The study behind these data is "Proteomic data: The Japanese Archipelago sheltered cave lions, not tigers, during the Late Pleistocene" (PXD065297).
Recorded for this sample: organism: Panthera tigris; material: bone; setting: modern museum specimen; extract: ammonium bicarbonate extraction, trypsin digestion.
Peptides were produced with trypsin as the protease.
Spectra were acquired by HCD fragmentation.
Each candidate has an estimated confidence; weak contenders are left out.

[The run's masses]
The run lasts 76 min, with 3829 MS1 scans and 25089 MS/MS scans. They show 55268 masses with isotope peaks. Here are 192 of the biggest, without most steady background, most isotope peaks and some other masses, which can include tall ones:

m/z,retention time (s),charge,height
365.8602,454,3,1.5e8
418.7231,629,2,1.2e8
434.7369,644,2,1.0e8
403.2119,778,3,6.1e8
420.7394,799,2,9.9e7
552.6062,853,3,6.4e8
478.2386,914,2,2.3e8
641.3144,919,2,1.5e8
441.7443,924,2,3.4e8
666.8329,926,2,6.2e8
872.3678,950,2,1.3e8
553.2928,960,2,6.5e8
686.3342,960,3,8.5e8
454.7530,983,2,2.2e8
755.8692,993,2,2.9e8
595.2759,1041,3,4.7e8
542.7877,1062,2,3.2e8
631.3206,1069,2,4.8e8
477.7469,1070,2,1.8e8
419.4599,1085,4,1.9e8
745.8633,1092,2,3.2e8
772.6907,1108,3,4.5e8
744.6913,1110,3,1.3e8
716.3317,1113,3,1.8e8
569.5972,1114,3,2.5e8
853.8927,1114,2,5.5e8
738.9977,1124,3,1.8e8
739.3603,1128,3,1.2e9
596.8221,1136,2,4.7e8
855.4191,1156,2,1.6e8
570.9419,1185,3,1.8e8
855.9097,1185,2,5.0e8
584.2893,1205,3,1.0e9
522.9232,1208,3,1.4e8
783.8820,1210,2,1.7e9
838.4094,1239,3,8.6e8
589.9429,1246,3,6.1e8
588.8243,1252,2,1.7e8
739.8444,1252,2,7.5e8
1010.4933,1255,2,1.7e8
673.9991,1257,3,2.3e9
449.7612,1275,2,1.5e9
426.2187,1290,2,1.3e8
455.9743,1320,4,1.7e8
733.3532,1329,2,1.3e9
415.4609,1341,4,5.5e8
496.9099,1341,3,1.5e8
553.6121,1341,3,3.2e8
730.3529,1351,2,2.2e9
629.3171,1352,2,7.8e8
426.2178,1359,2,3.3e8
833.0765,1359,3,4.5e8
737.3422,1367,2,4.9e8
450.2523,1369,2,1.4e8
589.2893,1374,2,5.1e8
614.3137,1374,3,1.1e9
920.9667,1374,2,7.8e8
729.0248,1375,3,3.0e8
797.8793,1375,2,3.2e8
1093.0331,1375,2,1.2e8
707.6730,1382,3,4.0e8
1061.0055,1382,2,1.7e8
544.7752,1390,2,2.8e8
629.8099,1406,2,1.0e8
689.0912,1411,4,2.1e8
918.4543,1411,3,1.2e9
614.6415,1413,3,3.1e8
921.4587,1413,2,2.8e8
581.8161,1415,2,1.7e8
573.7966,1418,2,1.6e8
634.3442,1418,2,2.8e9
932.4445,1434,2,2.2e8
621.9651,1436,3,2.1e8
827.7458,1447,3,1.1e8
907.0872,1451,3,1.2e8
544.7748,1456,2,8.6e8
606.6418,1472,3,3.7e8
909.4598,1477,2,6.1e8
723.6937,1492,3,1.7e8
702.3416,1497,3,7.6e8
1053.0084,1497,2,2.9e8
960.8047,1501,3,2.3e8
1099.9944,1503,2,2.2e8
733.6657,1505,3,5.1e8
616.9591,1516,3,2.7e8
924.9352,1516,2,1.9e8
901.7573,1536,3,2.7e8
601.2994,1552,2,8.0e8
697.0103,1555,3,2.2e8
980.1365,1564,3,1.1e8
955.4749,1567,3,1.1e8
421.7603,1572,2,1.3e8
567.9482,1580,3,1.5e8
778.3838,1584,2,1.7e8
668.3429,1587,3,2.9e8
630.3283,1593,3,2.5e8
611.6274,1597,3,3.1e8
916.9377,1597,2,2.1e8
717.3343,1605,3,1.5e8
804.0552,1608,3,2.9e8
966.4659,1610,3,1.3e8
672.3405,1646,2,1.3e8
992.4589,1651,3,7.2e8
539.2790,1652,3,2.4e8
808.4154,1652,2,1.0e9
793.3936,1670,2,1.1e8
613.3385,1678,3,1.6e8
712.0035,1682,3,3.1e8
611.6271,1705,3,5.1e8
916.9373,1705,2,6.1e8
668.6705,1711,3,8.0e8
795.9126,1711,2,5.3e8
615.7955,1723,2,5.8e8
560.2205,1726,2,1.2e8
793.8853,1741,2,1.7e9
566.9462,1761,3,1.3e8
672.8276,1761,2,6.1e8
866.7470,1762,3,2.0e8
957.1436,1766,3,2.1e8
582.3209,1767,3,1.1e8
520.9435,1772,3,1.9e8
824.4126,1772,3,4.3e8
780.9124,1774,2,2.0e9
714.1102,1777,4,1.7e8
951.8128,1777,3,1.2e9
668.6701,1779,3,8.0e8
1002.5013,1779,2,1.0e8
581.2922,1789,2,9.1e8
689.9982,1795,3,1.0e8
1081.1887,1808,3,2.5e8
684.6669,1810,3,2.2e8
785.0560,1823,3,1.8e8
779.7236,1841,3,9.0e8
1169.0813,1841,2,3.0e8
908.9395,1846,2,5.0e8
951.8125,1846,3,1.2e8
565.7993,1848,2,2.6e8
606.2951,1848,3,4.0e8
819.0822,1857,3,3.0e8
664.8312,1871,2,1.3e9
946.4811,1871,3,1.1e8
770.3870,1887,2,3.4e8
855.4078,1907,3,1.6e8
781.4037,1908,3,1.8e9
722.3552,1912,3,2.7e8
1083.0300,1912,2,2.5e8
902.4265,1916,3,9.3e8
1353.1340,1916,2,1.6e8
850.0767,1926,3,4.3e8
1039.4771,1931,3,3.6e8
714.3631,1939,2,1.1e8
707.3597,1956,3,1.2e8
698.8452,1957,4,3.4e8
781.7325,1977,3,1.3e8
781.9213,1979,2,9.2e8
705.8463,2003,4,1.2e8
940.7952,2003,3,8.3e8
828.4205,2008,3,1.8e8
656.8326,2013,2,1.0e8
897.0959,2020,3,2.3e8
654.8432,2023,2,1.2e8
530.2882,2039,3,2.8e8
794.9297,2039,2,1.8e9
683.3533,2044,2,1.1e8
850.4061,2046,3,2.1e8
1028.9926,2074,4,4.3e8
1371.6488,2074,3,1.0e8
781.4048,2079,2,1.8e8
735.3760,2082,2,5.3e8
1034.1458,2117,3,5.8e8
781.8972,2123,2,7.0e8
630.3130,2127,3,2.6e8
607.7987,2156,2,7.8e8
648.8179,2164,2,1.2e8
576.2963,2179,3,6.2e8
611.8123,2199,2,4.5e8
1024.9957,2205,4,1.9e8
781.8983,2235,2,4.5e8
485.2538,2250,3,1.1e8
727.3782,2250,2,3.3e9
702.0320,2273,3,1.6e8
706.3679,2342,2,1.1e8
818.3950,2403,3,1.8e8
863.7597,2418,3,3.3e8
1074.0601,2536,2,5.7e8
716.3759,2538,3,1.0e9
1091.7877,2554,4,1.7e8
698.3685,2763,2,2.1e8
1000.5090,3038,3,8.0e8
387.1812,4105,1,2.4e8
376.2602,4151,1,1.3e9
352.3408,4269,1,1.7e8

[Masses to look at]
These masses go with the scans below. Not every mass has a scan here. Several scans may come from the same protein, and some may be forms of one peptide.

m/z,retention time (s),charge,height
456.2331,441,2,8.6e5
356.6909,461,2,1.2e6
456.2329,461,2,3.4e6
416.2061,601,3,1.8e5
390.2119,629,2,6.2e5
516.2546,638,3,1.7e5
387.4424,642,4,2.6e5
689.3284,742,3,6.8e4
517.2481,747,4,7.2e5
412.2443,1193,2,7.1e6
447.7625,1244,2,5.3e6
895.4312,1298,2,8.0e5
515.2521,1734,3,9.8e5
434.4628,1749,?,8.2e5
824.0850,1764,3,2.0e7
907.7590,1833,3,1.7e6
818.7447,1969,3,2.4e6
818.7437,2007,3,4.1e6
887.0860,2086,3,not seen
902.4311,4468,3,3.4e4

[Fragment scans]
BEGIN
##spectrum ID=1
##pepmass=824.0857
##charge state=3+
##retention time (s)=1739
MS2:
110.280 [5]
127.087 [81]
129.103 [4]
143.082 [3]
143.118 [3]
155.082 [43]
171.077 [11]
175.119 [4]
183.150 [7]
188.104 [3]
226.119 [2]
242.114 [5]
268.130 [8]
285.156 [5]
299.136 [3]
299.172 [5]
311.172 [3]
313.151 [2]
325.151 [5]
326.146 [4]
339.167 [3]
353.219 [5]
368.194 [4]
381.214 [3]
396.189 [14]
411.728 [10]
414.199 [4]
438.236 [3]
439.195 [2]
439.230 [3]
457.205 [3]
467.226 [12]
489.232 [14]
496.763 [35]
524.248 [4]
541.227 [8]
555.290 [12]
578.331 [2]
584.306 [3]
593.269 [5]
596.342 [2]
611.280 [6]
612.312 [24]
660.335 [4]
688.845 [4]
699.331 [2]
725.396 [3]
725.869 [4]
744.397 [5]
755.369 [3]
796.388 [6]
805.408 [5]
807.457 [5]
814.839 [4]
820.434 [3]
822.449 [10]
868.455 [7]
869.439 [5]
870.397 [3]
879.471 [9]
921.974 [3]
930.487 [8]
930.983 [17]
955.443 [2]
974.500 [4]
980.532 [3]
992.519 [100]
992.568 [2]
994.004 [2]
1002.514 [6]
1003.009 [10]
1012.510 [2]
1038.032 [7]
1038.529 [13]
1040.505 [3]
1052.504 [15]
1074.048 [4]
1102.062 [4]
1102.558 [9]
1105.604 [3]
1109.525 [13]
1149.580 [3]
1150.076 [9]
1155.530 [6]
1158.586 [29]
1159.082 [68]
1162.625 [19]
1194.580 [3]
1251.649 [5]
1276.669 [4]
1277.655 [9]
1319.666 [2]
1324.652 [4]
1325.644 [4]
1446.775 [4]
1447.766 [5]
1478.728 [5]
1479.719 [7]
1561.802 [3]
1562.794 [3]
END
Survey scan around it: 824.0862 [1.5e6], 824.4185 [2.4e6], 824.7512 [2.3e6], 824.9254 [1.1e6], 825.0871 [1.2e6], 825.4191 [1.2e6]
Rank 1: GPP[Oxidation]GAAGSP[Oxidation]GKDGLNGLP[Oxidation]GPIGP[Oxidation]P[Oxidation]GPR 35%; else GPP[Oxidation]GAAGSP[Oxidation]GKDGLNGLP[Oxidation]GPIGPP[Oxidation]GP[Oxidation]R 35%
The fragments leave the site open.
From: Collagen type I alpha 1 chain (COL1A1, A0A8C8Y4U8, Panthera leo), if the peptide is right
Peaks accounted for (top candidate): 175.119 -> y1, 555.290 -> y5, 612.312 -> y6, 725.396 -> y7, 822.449 -> y8, 411.728 -> y8^2+, 879.471 -> y9, 992.519 -> y10, 496.763 -> y10^2+, 1105.604 -> y11, 1162.625 -> y12, 1276.669 -> y13, 1446.775 -> y15, 1561.802 -> y16, 930.487 -> y19^2+, 1002.514 -> y21^2+, 1038.032 -> y22^2+, 1102.062 -> y24^2+, 1158.586 -> y25^2+, 155.082 -> b2, 268.130 -> b3, 325.151 -> b4, 396.189 -> b5, 467.226 -> b6, 524.248 -> b7, 611.280 -> b8, 1194.580 -> b14, 1478.728 -> b17, 796.388 -> b18^2+, 921.974 -> y19-NH3^2+, 994.004 -> y21-NH3^2+, 1149.580 -> y25-H2O^2+, 1150.076 -> y25-NH3^2+, 593.269 -> b8-H2O, 127.087 -> a2, 368.194 -> a5, 439.230 -> a6, 143.082 -> internal AA, 171.077 -> internal P[Oxidation]G, 242.114 -> internal P[Oxidation]GA, 285.156 -> internal GLN, 299.172 -> internal P[Oxidation]GK, 313.151 -> internal P[Oxidation]GAA, 339.167 -> internal PP[Oxidation]GA, 381.214 -> internal LP[Oxidation]GP, 414.199 -> internal P[Oxidation]GKD, 438.236 -> internal P[Oxidation]GPIG, 457.205 -> internal P[Oxidation]GAAGS, 584.306 -> internal P[Oxidation]GKDGL, 930.983 -> y19^2+ 13C, 1003.009 -> y21^2+ 13C, 1038.529 -> y22^2+ 13C, 1102.558 -> y24^2+ 13C, 1159.082 -> y25^2+ 13C, 1479.719 -> b17 13C, 1562.794 -> y16 13C

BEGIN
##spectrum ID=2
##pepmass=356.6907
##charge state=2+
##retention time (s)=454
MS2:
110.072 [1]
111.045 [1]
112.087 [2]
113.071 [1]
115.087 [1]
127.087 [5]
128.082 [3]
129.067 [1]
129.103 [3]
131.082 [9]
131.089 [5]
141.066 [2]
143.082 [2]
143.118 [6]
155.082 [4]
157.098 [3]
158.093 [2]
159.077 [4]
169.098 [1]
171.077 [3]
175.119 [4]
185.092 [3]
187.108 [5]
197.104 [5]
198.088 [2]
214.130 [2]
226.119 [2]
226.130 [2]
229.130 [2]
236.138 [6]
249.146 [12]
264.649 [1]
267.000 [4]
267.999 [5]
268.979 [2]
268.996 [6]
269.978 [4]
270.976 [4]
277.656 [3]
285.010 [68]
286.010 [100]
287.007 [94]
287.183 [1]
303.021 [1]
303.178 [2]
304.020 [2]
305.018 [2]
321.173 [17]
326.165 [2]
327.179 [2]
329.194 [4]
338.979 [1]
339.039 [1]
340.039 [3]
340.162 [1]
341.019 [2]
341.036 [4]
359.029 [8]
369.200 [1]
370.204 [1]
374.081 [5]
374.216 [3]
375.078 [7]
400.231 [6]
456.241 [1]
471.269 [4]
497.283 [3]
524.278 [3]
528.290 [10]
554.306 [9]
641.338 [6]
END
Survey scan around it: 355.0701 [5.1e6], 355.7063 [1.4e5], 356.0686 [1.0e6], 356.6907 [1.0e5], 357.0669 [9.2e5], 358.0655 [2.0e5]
Rank 1: ASGPAGPR 99%
From: Collagen type I alpha 1 chain (COL1A1, A0A8C8Y4U8, Panthera leo)
Peaks accounted for: 175.119 -> y1, 329.194 -> y3, 400.231 -> y4, 497.283 -> y5, 249.146 -> y5^2+, 554.306 -> y6, 277.656 -> y6^2+, 641.338 -> y7, 321.173 -> y7^2+, 159.077 -> b2, 158.093 -> y1-NH3, 141.066 -> b2-H2O, 198.088 -> b3-H2O, 131.082 -> a2, 112.087 -> imm(R-NH3)

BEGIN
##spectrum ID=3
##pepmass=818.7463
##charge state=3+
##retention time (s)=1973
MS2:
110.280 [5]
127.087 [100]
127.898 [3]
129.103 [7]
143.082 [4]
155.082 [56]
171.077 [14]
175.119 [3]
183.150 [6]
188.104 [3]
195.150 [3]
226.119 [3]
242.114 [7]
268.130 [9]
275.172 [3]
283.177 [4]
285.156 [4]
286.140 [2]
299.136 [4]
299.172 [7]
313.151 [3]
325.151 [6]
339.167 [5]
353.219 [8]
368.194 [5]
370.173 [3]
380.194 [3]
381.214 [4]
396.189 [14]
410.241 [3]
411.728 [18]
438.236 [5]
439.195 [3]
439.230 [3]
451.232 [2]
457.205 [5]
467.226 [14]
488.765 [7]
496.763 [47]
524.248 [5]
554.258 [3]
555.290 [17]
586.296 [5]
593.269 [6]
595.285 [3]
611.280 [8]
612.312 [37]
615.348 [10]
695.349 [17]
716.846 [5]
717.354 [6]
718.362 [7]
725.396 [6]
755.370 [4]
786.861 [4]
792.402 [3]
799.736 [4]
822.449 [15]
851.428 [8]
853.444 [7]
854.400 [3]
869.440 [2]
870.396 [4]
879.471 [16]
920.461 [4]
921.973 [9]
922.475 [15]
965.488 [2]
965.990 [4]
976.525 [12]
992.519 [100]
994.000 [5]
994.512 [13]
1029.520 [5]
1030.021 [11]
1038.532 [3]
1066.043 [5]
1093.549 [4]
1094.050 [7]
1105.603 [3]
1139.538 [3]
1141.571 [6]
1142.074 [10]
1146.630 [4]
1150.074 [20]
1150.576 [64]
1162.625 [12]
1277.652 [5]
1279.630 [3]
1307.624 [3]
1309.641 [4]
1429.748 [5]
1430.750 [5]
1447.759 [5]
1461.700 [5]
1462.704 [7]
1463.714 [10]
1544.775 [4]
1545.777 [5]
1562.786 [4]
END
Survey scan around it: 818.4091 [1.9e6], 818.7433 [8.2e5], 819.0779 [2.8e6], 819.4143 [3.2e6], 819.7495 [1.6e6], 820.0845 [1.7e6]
Rank 1: GPP[Oxidation]GAAGSPGKDGLNGLP[Oxidation]GPIGP[Oxidation]P[Oxidation]GPR 20%; else GPP[Oxidation]GAAGSPGKDGLNGLP[Oxidation]GPIGPP[Oxidation]GP[Oxidation]R 20%
The fragments leave the site open.
From: Collagen type I alpha 1 chain (COL1A1, A0A8C8Y4U8, Panthera leo), if the peptide is right
Peaks accounted for (top candidate): 175.119 -> y1, 555.290 -> y5, 612.312 -> y6, 725.396 -> y7, 822.449 -> y8, 411.728 -> y8^2+, 879.471 -> y9, 992.519 -> y10, 496.763 -> y10^2+, 1105.603 -> y11, 1162.625 -> y12, 994.512 -> y21^2+, 155.082 -> b2, 268.130 -> b3, 325.151 -> b4, 396.189 -> b5, 467.226 -> b6, 524.248 -> b7, 611.280 -> b8, 921.973 -> b21^2+, 595.285 -> y6-NH3, 1429.748 -> y15-NH3, 1544.775 -> y16-NH3, 1142.074 -> y25-NH3^2+, 593.269 -> b8-H2O, 127.087 -> a2, 368.194 -> a5, 439.230 -> a6, 143.082 -> internal AA, 171.077 -> internal P[Oxidation]G, 242.114 -> internal P[Oxidation]GA, 283.177 -> internal PGK, 285.156 -> internal GLN, 286.140 -> internal DGL, 299.136 -> internal GSPG, 313.151 -> internal P[Oxidation]GAA, 339.167 -> internal PP[Oxidation]GA, 370.173 -> internal P[Oxidation]GAAG, 381.214 -> internal LP[Oxidation]GP, 438.236 -> internal P[Oxidation]GPIG, 457.205 -> internal P[Oxidation]GAAGS, 922.475 -> b21^2+ 13C, 1430.750 -> y15-NH3 13C, 1545.777 -> y16-NH3 13C

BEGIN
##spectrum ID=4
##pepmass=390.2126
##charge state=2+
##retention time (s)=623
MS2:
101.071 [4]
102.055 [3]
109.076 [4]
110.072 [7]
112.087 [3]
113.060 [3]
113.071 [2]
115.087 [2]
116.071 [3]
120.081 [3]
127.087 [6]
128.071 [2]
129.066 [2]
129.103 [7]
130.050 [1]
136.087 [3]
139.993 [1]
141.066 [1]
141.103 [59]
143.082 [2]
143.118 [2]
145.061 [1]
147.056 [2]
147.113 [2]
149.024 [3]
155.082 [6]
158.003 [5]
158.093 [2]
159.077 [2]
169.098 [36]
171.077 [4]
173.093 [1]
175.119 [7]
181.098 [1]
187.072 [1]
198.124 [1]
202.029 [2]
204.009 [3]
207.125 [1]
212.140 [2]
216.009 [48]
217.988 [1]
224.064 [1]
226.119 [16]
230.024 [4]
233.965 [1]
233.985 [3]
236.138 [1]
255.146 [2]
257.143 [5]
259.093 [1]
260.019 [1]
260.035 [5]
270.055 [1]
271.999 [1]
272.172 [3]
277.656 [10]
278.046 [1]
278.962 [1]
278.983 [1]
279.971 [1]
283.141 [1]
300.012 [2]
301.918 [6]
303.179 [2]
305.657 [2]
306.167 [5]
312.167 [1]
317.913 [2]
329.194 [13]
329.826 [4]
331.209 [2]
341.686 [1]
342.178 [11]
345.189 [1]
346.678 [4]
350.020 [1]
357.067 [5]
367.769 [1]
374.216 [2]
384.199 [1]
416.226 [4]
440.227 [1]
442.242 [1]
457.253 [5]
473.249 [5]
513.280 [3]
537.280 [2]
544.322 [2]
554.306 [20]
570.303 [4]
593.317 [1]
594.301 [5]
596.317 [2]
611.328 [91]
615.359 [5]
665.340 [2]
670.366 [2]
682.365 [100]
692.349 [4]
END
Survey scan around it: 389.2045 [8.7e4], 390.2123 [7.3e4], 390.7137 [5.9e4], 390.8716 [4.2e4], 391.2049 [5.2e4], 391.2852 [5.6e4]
Rank 1: PAGPQGPR 99%
From: Collagen type I alpha 1 chain (COL1A1, A0A8C8Y4U8, Panthera leo)
Peaks accounted for: 175.119 -> y1, 272.172 -> y2, 329.194 -> y3, 457.253 -> y4, 554.306 -> y5, 277.656 -> y5^2+, 611.328 -> y6, 306.167 -> y6^2+, 682.365 -> y7, 341.686 -> y7^2+, 169.098 -> b2, 226.119 -> b3, 158.093 -> y1-NH3, 255.146 -> y2-NH3, 312.167 -> y3-NH3, 440.227 -> y4-NH3, 537.280 -> y5-NH3, 594.301 -> y6-NH3, 665.340 -> y7-NH3, 141.103 -> a2, 198.124 -> a3, 127.087 -> internal GP-CO, 129.066 -> internal AG, 155.082 -> internal GP, 283.141 -> internal GPQ, 101.071 -> imm(Q), 112.087 -> imm(R-NH3)

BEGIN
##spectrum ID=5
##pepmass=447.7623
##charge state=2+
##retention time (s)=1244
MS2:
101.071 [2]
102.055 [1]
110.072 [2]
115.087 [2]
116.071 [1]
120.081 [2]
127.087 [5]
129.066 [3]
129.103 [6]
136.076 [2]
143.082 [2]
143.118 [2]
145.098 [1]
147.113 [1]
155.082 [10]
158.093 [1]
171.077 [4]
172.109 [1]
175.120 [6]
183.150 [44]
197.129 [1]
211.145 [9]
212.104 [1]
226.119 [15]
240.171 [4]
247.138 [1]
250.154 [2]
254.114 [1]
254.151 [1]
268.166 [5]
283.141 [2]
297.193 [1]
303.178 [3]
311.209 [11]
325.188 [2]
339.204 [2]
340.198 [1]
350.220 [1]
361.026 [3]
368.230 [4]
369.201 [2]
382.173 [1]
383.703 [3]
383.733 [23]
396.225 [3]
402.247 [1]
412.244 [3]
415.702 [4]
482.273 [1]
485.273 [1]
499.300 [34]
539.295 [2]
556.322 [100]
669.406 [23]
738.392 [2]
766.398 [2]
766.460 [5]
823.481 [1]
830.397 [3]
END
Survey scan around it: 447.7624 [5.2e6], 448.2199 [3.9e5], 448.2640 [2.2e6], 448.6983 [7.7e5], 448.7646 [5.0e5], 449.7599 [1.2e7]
Rank 1: AGPIGPVGAR 99%
From: Collagen type I alpha 1 chain (COL1A1, A0A8C8Y4U8, Panthera leo)
Peaks accounted for: 175.120 -> y1, 303.178 -> y3, 402.247 -> y4, 499.300 -> y5, 250.154 -> y5^2+, 556.322 -> y6, 669.406 -> y7, 766.460 -> y8, 383.733 -> y8^2+, 823.481 -> y9, 412.244 -> y9^2+, 129.066 -> b2, 226.119 -> b3, 339.204 -> b4, 396.225 -> b5, 158.093 -> y1-NH3, 482.273 -> y5-NH3, 539.295 -> y6-NH3, 101.071 -> a2, 311.209 -> a4, 368.230 -> a5, 127.087 -> internal GP-CO, 155.082 -> internal GP, 183.150 -> internal PI-CO, 197.129 -> internal PV, 211.145 -> internal PI, 254.151 -> internal GPV, 268.166 -> internal GPI, 325.188 -> internal GPIG

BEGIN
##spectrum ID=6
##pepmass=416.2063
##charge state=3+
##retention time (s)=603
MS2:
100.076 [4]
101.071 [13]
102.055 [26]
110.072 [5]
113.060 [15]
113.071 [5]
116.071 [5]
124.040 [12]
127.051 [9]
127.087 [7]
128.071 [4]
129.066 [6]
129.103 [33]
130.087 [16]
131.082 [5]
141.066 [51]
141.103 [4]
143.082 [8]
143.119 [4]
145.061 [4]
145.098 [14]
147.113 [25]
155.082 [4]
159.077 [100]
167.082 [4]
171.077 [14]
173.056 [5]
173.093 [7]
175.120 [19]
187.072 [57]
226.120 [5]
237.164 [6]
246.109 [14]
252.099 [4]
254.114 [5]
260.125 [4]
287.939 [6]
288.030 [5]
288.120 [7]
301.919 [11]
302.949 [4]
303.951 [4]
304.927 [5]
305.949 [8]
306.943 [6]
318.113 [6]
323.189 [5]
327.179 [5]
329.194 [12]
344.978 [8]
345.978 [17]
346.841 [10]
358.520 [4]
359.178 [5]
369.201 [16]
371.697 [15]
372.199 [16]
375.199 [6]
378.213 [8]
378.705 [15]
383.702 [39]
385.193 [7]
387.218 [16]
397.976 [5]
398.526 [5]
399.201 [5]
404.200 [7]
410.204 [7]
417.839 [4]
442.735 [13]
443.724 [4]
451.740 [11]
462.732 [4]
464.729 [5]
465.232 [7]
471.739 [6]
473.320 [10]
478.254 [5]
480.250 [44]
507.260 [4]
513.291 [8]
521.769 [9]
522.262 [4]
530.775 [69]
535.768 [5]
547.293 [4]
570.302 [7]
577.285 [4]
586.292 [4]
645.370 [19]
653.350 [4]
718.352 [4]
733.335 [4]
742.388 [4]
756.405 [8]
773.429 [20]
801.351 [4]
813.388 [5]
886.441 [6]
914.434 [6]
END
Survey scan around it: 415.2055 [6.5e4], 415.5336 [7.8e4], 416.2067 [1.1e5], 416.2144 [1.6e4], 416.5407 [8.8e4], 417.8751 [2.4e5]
Rank 1: GETGEQGDRGIK 99%
From: Collagen type I alpha 1 chain (COL1A1, A0A8C8Y4U8, Panthera leo)
Peaks accounted for: 147.113 -> y1, 473.320 -> y4, 237.164 -> y4^2+, 645.370 -> y6, 323.189 -> y6^2+, 773.429 -> y7, 387.218 -> y7^2+, 451.740 -> y8^2+, 480.250 -> y9^2+, 530.775 -> y10^2+, 187.072 -> b2, 288.120 -> b3, 129.103 -> y1-H2O, 130.087 -> y1-NH3, 756.405 -> y7-NH3, 378.213 -> y7-H2O^2+, 378.705 -> y7-NH3^2+, 442.735 -> y8-H2O^2+, 471.739 -> y9-NH3^2+, 521.769 -> y10-H2O^2+, 522.262 -> y10-NH3^2+, 586.292 -> y11-H2O^2+, 159.077 -> a2, 260.125 -> a3, 410.204 -> prec-H2O^3+, 145.061 -> internal GD-CO, 173.056 -> internal GD, 101.071 -> imm(Q), 102.055 -> imm(E)

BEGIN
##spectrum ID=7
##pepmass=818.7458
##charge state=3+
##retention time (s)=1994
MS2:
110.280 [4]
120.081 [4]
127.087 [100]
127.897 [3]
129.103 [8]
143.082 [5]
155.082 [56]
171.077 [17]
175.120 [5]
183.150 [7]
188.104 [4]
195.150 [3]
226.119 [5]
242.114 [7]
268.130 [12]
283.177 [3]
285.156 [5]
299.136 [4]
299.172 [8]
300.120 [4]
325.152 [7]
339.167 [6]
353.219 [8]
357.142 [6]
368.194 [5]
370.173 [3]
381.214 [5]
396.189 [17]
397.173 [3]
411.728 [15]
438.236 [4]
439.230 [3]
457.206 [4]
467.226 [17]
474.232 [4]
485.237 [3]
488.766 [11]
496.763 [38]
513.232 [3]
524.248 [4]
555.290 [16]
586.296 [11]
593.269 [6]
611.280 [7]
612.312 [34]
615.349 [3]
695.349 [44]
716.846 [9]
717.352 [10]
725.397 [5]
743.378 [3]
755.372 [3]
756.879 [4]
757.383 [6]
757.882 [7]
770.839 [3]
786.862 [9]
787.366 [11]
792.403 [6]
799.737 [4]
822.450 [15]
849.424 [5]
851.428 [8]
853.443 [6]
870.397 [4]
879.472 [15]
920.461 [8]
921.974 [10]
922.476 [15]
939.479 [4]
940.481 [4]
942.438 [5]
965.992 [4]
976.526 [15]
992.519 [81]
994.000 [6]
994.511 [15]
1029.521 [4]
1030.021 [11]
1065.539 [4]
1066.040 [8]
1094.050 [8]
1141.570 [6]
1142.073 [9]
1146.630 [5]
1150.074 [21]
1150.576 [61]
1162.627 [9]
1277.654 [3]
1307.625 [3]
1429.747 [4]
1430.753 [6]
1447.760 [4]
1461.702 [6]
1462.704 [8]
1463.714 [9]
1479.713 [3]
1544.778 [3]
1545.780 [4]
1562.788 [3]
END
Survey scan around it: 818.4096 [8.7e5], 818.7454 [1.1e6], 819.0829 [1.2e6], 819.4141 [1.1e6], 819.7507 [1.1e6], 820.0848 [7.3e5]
Rank 1: GPP[Oxidation]GAAGSPGKDGLNGLP[Oxidation]GPIGPP[Oxidation]GP[Oxidation]R 20%; else GPP[Oxidation]GAAGSPGKDGLNGLP[Oxidation]GPIGP[Oxidation]P[Oxidation]GPR 20%
The fragments leave the site open.
From: Collagen type I alpha 1 chain (COL1A1, A0A8C8Y4U8, Panthera leo), if the peptide is right
Peaks accounted for (top candidate): 175.120 -> y1, 555.290 -> y5, 612.312 -> y6, 725.397 -> y7, 822.450 -> y8, 411.728 -> y8^2+, 879.472 -> y9, 992.519 -> y10, 496.763 -> y10^2+, 1162.627 -> y12, 994.511 -> y21^2+, 155.082 -> b2, 268.130 -> b3, 325.152 -> b4, 396.189 -> b5, 467.226 -> b6, 524.248 -> b7, 611.280 -> b8, 921.974 -> b21^2+, 1429.747 -> y15-NH3, 1544.778 -> y16-NH3, 1142.073 -> y25-NH3^2+, 593.269 -> b8-H2O, 127.087 -> a2, 368.194 -> a5, 439.230 -> a6, 143.082 -> internal AA, 171.077 -> internal P[Oxidation]G, 242.114 -> internal P[Oxidation]GA, 283.177 -> internal PGK, 285.156 -> internal GLN, 299.136 -> internal GSPG, 339.167 -> internal PP[Oxidation]GA, 370.173 -> internal P[Oxidation]GAAG, 381.214 -> internal LP[Oxidation]GP, 438.236 -> internal P[Oxidation]GPIG, 457.206 -> internal P[Oxidation]GAAGS, 922.476 -> b21^2+ 13C, 1430.753 -> y15-NH3 13C, 1545.780 -> y16-NH3 13C

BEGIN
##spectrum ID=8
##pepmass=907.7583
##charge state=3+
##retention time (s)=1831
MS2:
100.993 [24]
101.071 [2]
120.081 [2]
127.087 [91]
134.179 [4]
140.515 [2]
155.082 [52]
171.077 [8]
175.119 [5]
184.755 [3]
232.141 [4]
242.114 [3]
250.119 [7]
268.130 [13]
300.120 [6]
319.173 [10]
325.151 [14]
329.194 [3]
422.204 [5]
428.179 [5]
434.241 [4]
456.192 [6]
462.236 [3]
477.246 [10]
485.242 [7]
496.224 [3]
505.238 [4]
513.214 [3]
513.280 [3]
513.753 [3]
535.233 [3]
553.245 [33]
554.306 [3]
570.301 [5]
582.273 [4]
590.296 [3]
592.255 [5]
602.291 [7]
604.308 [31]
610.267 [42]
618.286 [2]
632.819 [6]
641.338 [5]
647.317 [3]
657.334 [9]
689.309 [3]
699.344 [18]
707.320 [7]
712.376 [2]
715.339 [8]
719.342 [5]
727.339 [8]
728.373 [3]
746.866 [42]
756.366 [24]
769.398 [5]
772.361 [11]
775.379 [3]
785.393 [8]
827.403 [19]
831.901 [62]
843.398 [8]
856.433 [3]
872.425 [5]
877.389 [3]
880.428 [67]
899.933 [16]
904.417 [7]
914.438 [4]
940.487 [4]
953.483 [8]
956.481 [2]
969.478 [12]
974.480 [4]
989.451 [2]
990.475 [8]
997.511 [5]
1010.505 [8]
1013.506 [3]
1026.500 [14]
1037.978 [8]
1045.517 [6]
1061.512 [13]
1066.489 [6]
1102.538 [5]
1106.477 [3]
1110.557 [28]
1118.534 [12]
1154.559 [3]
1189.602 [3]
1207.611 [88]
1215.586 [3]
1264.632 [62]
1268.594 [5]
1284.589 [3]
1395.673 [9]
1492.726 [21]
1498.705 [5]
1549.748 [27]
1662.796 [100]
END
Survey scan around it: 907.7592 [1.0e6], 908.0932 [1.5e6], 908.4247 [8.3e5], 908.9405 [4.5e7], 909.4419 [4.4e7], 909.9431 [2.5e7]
Rank 1: GFSGLQGPP[Oxidation]GPP[Oxidation]GSP[Oxidation]GEQGPSGASGP[Oxidation]AGPR 30%
From: Collagen type I alpha 1 chain (COL1A1, A0A8C8Y4U8, Panthera leo), if the peptide is right
Peaks accounted for: 175.119 -> y1, 329.194 -> y3, 513.280 -> y5, 570.301 -> y6, 657.334 -> y7, 728.373 -> y8, 785.393 -> y9, 872.425 -> y10, 969.478 -> y11, 485.242 -> y11^2+, 1026.500 -> y12, 513.753 -> y12^2+, 1154.559 -> y13, 727.339 -> y16^2+, 904.417 -> y20^2+, 989.451 -> y22^2+, 1037.978 -> y23^2+, 1066.489 -> y24^2+, 462.236 -> b5, 590.296 -> b6, 647.317 -> b7, 914.438 -> b10, 1268.594 -> b14, 505.238 -> y12-NH3^2+, 434.241 -> a5, 101.071 -> imm(Q), 120.081 -> imm(F)

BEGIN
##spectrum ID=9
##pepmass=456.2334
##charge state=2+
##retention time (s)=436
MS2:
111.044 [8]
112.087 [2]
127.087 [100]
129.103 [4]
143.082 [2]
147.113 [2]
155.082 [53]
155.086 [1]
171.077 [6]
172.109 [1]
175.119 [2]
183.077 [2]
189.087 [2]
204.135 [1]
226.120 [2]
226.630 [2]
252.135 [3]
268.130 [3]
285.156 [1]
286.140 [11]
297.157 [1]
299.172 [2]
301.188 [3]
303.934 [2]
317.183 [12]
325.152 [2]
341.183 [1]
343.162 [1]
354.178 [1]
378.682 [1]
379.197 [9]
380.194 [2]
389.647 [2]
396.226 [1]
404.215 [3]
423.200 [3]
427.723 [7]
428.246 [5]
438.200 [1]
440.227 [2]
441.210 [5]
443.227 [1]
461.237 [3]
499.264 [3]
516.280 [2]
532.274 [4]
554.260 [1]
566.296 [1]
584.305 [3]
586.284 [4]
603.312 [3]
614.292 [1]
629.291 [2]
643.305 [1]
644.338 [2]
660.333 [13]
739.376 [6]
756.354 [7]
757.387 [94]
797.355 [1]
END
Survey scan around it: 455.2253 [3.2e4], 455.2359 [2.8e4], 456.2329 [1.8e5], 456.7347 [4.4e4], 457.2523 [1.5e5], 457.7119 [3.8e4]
Rank 1: GPPGAAGSP[Oxidation]GK 75%
From: Collagen type I alpha 1 chain (COL1A1, A0A8C8Y4U8, Panthera leo), if the peptide is right
Peaks accounted for: 147.113 -> y1, 204.135 -> y2, 317.183 -> y3, 404.215 -> y4, 461.237 -> y5, 532.274 -> y6, 603.312 -> y7, 660.333 -> y8, 757.387 -> y9, 379.197 -> y9^2+, 427.723 -> y10^2+, 155.082 -> b2, 252.135 -> b3, 380.194 -> b5, 129.103 -> y1-H2O, 299.172 -> y3-H2O, 443.227 -> y5-H2O, 586.284 -> y7-NH3, 643.305 -> y8-NH3, 739.376 -> y9-H2O, 127.087 -> a2, 143.082 -> internal AA, 171.077 -> internal P[Oxidation]G, 226.120 -> internal PGA, 297.157 -> internal PGAA, 354.178 -> internal PGAAG, 441.210 -> internal PGAAGS

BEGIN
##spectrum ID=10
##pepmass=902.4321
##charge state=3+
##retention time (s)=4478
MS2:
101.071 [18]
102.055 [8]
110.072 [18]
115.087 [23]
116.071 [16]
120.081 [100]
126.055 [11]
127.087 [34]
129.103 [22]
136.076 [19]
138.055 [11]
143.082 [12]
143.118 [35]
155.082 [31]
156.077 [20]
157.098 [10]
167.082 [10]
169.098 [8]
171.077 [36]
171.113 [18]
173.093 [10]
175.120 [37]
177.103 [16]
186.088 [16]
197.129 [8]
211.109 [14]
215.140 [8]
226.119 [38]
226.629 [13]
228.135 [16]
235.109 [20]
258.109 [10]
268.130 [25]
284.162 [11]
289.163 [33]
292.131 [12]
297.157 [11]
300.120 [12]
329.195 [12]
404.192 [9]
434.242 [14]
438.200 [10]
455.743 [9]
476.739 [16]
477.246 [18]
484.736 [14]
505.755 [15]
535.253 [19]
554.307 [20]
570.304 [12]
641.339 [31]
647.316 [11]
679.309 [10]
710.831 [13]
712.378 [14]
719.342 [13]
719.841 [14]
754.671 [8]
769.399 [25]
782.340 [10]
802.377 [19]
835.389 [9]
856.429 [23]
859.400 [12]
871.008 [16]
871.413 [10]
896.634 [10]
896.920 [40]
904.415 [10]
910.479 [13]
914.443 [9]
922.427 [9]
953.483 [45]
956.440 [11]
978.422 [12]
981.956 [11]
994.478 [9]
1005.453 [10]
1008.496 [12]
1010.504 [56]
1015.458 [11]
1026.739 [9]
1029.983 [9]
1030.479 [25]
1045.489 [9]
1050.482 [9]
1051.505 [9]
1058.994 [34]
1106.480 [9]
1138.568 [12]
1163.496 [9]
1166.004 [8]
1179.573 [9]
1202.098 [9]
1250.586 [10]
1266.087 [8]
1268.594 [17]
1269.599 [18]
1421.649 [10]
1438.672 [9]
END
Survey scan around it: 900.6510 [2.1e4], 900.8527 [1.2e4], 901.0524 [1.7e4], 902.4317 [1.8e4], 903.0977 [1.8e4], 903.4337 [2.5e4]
Compared with scan 2, this peptide measures about 1992.91 Da heavier. Recurring here: scan 2's y1, y3, y6 and y7.
Rank 1: GFSGLQGPP[Oxidation]GPP[Oxidation]GSP[Oxidation]GEQGPSGASGPAGPR 60%
From: Collagen type I alpha 1 chain (COL1A1, A0A8C8Y4U8, Panthera leo), if the peptide is right
Peaks accounted for: 175.120 -> y1, 329.195 -> y3, 554.307 -> y6, 641.339 -> y7, 712.378 -> y8, 769.399 -> y9, 856.429 -> y10, 953.483 -> y11, 477.246 -> y11^2+, 1010.504 -> y12, 505.755 -> y12^2+, 1138.568 -> y13, 719.342 -> y16^2+, 1029.983 -> y23^2+, 292.131 -> b3, 647.316 -> b7, 914.443 -> b10, 1268.594 -> b14, 1438.672 -> b16, 710.831 -> y16-NH3^2+, 1250.586 -> b14-H2O, 1421.649 -> b16-NH3, 177.103 -> a2, 226.119 -> internal GPA, 258.109 -> internal P[Oxidation]GS, 268.130 -> internal GPP[Oxidation], 300.120 -> internal P[Oxidation]GE, 438.200 -> internal P[Oxidation]GPP[Oxidation]G, 535.253 -> internal PP[Oxidation]GPP[Oxidation]G, 101.071 -> imm(Q), 102.055 -> imm(E), 120.081 -> imm(F), 719.841 -> y16^2+ 13C, 1269.599 -> b14 13C

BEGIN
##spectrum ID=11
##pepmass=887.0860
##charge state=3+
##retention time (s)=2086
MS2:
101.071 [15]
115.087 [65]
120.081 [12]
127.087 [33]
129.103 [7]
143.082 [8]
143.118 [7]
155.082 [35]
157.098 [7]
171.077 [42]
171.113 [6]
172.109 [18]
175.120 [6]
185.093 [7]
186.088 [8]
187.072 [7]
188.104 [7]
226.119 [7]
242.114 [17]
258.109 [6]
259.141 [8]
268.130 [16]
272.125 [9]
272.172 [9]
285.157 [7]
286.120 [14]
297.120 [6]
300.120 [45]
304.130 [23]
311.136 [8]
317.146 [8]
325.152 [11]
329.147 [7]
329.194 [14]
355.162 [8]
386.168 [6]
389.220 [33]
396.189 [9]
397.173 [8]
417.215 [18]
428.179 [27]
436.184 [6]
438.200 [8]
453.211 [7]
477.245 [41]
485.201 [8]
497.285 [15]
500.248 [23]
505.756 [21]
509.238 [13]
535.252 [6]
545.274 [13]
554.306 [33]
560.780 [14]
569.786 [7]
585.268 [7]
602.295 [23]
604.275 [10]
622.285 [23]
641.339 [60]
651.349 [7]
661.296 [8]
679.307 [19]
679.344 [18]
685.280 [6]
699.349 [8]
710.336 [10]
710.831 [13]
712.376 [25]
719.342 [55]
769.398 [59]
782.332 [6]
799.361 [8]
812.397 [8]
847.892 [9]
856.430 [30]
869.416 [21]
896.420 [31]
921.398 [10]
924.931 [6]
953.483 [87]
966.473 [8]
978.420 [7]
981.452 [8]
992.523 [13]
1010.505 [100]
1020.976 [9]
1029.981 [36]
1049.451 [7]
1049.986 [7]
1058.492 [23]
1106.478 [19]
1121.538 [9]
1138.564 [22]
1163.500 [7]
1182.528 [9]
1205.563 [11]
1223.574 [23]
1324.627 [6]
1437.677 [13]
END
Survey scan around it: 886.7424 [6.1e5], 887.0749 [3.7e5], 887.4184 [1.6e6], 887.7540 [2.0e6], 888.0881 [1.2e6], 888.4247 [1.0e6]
Rank 1: GFSGLQ[Deamidated]GPPGPPGSPGEQGPSGASGPAGPR isolated at M+1 90%
From: Collagen type I alpha 1 chain (COL1A1, A0A8C8Y4U8, Panthera leo)
Peaks accounted for: 175.120 -> y1, 272.172 -> y2, 329.194 -> y3, 497.285 -> y5, 554.306 -> y6, 641.339 -> y7, 712.376 -> y8, 769.398 -> y9, 856.430 -> y10, 953.483 -> y11, 477.245 -> y11^2+, 1010.505 -> y12, 505.756 -> y12^2+, 1138.564 -> y13, 569.786 -> y13^2+, 1324.627 -> y15, 1121.538 -> y13-NH3, 560.780 -> y13-H2O^2+, 226.119 -> internal GPA, 242.114 -> internal PGS, 396.189 -> internal PGSPG, 101.071 -> imm(Q), 120.081 -> imm(F)

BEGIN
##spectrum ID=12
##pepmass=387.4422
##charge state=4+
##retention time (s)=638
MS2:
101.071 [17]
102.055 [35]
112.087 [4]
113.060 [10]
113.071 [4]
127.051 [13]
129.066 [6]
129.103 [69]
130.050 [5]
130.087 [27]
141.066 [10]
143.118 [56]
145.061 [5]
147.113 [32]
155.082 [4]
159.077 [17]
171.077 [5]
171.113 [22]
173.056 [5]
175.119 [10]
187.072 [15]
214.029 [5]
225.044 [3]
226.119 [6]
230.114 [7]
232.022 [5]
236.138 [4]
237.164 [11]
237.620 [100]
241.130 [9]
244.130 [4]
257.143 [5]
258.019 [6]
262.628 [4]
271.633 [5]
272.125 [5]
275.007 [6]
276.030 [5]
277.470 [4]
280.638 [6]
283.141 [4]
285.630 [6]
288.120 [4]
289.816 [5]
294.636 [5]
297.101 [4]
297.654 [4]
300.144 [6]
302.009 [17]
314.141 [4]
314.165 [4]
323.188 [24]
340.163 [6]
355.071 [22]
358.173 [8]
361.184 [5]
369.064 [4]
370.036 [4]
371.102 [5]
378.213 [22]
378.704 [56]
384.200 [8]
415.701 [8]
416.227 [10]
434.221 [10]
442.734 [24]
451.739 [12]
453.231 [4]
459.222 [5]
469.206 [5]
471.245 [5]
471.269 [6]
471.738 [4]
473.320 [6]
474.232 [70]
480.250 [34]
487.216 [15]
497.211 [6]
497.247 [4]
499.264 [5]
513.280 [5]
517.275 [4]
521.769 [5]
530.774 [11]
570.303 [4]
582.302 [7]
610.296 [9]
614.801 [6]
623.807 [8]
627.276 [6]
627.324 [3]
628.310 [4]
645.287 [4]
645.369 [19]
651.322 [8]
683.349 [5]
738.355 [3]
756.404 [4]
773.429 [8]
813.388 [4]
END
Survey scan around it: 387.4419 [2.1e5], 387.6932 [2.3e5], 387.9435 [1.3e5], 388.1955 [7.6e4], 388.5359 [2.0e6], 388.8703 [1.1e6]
Against scan 6, this peptide measures about 300.14 Da heavier. Recurring here: scan 6's y4, y4^2+, y6, y6^2+, y7, y8^2+, y9^2+ and y10^2+. Moved by the same mass: scan 6's b2 to 487.216 (b5 here).
Rank 1: GDKGETGEQGDRGIK 99%
From: Collagen type I alpha 1 chain (COL1A1, A0A8C8Y4U8, Panthera leo)
Peaks accounted for: 147.113 -> y1, 473.320 -> y4, 237.164 -> y4^2+, 645.369 -> y6, 323.188 -> y6^2+, 773.429 -> y7, 451.739 -> y8^2+, 480.250 -> y9^2+, 530.774 -> y10^2+, 623.807 -> y12^2+, 497.247 -> y14^3+, 173.056 -> b2, 358.173 -> b4, 487.216 -> b5, 294.636 -> b6^2+, 645.287 -> b7, 129.103 -> y1-H2O, 130.087 -> y1-NH3, 756.404 -> y7-NH3, 378.213 -> y7-H2O^2+, 378.704 -> y7-NH3^2+, 442.734 -> y8-H2O^2+, 471.245 -> y9-H2O^2+, 471.738 -> y9-NH3^2+, 521.769 -> y10-H2O^2+, 614.801 -> y12-H2O^2+, 283.141 -> b3-H2O, 340.163 -> b4-H2O, 171.077 -> b4-NH3^2+, 469.206 -> b5-H2O, 285.630 -> b6-H2O^2+, 627.276 -> b7-H2O, 314.141 -> b7-H2O^2+, 145.061 -> a2, 459.222 -> a5, 288.120 -> internal GET, 101.071 -> imm(Q), 102.055 -> imm(E), 112.087 -> imm(R-NH3)

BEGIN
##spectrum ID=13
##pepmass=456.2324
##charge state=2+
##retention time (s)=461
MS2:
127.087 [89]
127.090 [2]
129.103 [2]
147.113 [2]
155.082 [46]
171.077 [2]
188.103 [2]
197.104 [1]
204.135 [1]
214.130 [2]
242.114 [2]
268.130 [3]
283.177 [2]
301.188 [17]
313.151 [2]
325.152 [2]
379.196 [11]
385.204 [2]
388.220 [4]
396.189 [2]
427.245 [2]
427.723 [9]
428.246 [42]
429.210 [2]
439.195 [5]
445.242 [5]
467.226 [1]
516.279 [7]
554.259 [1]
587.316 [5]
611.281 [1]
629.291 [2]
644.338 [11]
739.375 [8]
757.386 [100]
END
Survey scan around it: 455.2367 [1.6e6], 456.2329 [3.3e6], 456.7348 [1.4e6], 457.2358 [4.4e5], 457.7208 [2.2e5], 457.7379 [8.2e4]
Rank 1: GPP[Oxidation]GAAGSPGK 90%
From: Collagen type I alpha 1 chain (COL1A1, A0A8C8Y4U8, Panthera leo)
Peaks accounted for: 147.113 -> y1, 204.135 -> y2, 301.188 -> y3, 388.220 -> y4, 445.242 -> y5, 516.279 -> y6, 587.316 -> y7, 644.338 -> y8, 757.386 -> y9, 379.196 -> y9^2+, 427.723 -> y10^2+, 155.082 -> b2, 268.130 -> b3, 325.152 -> b4, 396.189 -> b5, 467.226 -> b6, 611.281 -> b8, 129.103 -> y1-H2O, 283.177 -> y3-H2O, 739.375 -> y9-H2O, 127.087 -> a2, 171.077 -> internal P[Oxidation]G, 242.114 -> internal P[Oxidation]GA, 313.151 -> internal P[Oxidation]GAA

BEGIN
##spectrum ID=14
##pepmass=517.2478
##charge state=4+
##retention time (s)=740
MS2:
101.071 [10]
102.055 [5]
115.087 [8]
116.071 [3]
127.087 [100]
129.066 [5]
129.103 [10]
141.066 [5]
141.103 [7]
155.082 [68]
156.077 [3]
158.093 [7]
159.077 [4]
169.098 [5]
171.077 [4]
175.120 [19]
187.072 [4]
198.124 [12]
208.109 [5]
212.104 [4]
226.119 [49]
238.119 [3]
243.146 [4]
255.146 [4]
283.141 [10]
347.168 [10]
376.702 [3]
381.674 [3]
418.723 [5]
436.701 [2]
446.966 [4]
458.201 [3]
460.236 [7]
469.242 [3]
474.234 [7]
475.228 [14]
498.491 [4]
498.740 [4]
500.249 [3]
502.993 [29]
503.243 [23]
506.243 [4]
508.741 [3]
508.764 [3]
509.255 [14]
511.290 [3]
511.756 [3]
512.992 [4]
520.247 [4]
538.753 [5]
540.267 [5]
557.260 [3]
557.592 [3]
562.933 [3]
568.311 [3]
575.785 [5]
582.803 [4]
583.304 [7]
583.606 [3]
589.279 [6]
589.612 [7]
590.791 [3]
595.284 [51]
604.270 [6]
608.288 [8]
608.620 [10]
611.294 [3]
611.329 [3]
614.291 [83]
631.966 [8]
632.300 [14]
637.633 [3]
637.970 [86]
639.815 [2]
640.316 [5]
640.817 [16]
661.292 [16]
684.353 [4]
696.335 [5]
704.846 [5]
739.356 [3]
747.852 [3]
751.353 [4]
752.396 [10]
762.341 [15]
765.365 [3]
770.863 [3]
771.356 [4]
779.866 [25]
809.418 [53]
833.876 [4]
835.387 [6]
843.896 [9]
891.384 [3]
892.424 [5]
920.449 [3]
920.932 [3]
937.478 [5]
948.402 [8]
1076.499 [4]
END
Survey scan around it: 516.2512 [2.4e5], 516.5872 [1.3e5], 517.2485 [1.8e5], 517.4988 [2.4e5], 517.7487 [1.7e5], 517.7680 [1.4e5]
Rank 1: GPAGPQGPRGDKGETGEQGDR 99%
From: Collagen type I alpha 1 chain (COL1A1, A0A8C8Y4U8, Panthera leo)
Peaks accounted for: 175.120 -> y1, 347.168 -> y3, 475.228 -> y4, 238.119 -> y4^2+, 604.270 -> y5, 661.292 -> y6, 762.341 -> y7, 381.674 -> y7^2+, 891.384 -> y8, 948.402 -> y9, 1076.499 -> y10, 538.753 -> y10^2+, 751.353 -> y14^2+, 779.866 -> y15^2+, 520.247 -> y15^3+, 843.896 -> y16^2+, 562.933 -> y16^3+, 892.424 -> y17^2+, 595.284 -> y17^3+, 920.932 -> y18^2+, 614.291 -> y18^3+, 637.970 -> y19^3+, 502.993 -> y20^4+, 155.082 -> b2, 226.119 -> b3, 283.141 -> b4, 158.093 -> y1-NH3, 458.201 -> y4-NH3, 770.863 -> y15-H2O^2+, 771.356 -> y15-NH3^2+, 835.387 -> y16-NH3^2+, 208.109 -> b3-H2O, 127.087 -> a2, 198.124 -> a3, 255.146 -> a4, 512.992 -> prec-NH3^4+, 129.066 -> internal AG, 141.066 -> internal TG-H2O, 141.103 -> internal PA-CO, 159.077 -> internal TG, 169.098 -> internal PA, 187.072 -> internal GE, 611.329 -> internal PRGDKG, 101.071 -> imm(Q), 102.055 -> imm(E), 503.243 -> y20^4+ 13C

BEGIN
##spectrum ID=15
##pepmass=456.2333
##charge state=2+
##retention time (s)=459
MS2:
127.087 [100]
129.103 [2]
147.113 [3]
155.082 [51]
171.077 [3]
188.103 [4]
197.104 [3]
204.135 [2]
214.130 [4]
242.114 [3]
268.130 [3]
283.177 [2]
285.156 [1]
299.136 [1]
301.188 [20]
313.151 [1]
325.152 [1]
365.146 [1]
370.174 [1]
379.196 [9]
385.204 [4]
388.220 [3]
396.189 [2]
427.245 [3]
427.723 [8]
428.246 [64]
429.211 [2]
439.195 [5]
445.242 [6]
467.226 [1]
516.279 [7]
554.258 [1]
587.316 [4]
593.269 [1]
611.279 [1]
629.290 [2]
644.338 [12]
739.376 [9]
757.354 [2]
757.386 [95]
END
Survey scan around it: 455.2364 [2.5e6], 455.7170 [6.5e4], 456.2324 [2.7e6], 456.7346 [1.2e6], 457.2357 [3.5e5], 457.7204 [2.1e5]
The same precursor as scan 13 and at about the same time. Recurring here: that scan's y4, y5, y6, y7, y8, y9, y9^2+ and y10^2+.
Rank 1: GPP[Oxidation]GAAGSPGK 90%
From: Collagen type I alpha 1 chain (COL1A1, A0A8C8Y4U8, Panthera leo)
Peaks accounted for: 147.113 -> y1, 204.135 -> y2, 301.188 -> y3, 388.220 -> y4, 445.242 -> y5, 516.279 -> y6, 587.316 -> y7, 644.338 -> y8, 757.386 -> y9, 379.196 -> y9^2+, 427.723 -> y10^2+, 155.082 -> b2, 268.130 -> b3, 325.152 -> b4, 396.189 -> b5, 467.226 -> b6, 611.279 -> b8, 129.103 -> y1-H2O, 283.177 -> y3-H2O, 285.156 -> y7-H2O^2+, 739.376 -> y9-H2O, 593.269 -> b8-H2O, 127.087 -> a2, 171.077 -> internal P[Oxidation]G, 242.114 -> internal P[Oxidation]GA, 299.136 -> internal GSPG, 313.151 -> internal P[Oxidation]GAA, 370.174 -> internal P[Oxidation]GAAG

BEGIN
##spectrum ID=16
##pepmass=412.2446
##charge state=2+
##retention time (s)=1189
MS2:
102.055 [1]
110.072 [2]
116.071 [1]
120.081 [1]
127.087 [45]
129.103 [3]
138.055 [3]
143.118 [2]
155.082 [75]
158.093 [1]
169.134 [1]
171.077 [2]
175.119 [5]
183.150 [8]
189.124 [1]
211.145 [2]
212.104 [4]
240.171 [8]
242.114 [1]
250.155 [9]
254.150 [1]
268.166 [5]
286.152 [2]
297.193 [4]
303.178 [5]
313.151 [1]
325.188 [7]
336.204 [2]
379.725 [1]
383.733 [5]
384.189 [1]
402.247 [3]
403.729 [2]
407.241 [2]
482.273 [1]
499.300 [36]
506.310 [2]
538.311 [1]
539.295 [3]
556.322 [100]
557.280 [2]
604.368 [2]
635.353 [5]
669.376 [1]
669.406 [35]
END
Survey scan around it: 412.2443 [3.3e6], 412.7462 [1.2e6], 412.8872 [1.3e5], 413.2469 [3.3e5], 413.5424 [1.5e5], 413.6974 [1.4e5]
Compared with scan 5, this peptide measures about 71.04 Da lighter. Recurring here: that scan's y1, y3, y4, y5, y5^2+, y6, y7 and y8^2+. Shifted by that mass: scan 5's b3 to 155.082 (b2 here), b4 to 268.166 (b3 here), b5 to 325.188 (b4 here).
Rank 1: GPIGPVGAR 99%
From: Collagen type I alpha 1 chain (COL1A1, A0A8C8Y4U8, Panthera leo)
Peaks accounted for: 175.119 -> y1, 303.178 -> y3, 402.247 -> y4, 499.300 -> y5, 250.155 -> y5^2+, 556.322 -> y6, 669.406 -> y7, 383.733 -> y8^2+, 155.082 -> b2, 268.166 -> b3, 325.188 -> b4, 158.093 -> y1-NH3, 286.152 -> y3-NH3, 482.273 -> y5-NH3, 539.295 -> y6-NH3, 127.087 -> a2, 240.171 -> a3, 297.193 -> a4, 403.729 -> prec-NH3^2+, 183.150 -> internal PI-CO, 211.145 -> internal PI, 254.150 -> internal GPV

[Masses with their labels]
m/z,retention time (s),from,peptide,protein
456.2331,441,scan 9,GPPGAAGSP[Oxidation]GK (uncertain),"COL1A1, if the peptide is right"
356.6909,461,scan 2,ASGPAGPR,COL1A1
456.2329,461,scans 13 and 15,GPP[Oxidation]GAAGSPGK,COL1A1
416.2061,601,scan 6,GETGEQGDRGIK,COL1A1
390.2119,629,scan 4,PAGPQGPR,COL1A1
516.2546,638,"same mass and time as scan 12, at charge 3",GDKGETGEQGDRGIK,COL1A1
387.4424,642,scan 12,GDKGETGEQGDRGIK,COL1A1
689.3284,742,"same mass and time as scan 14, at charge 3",GPAGPQGPRGDKGETGEQGDR,COL1A1
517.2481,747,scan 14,GPAGPQGPRGDKGETGEQGDR,COL1A1
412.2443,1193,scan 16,GPIGPVGAR,COL1A1
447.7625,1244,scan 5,AGPIGPVGAR,COL1A1
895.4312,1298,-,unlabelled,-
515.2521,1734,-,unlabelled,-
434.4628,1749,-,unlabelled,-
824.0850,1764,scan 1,GPP[Oxidation]GAAGSP[Oxidation]GKDGLNGLP[Oxidation]GPIGP[Oxidation]P[Oxidation]GPR (only a guess),"COL1A1, if the peptide is right"
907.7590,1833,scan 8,GFSGLQGPP[Oxidation]GPP[Oxidation]GSP[Oxidation]GEQGPSGASGP[Oxidation]AGPR (only a guess),"COL1A1, if the peptide is right"
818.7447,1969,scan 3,GPP[Oxidation]GAAGSPGKDGLNGLP[Oxidation]GPIGP[Oxidation]P[Oxidation]GPR (only a guess),"COL1A1, if the peptide is right"
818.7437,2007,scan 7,GPP[Oxidation]GAAGSPGKDGLNGLP[Oxidation]GPIGPP[Oxidation]GP[Oxidation]R (only a guess),"COL1A1, if the peptide is right"
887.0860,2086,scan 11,GFSGLQ[Deamidated]GPPGPPGSPGEQGPSGASGPAGPR isolated at M+1,COL1A1
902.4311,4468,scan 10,GFSGLQGPP[Oxidation]GPP[Oxidation]GSP[Oxidation]GEQGPSGASGPAGPR (uncertain),"COL1A1, if the peptide is right"

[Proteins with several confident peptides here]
- Scans 2, 4, 5, 6, 11, 12, 13, 14, 15 and 16: 9 peptides of Collagen type I alpha 1 chain (COL1A1, A0A8C8Y4U8, Panthera leo). These scans cover residues 1072-1105 and 1109-1149 of its 1461 residues. Scans 1, 3, 7, 8, 9 and 10 may belong here too.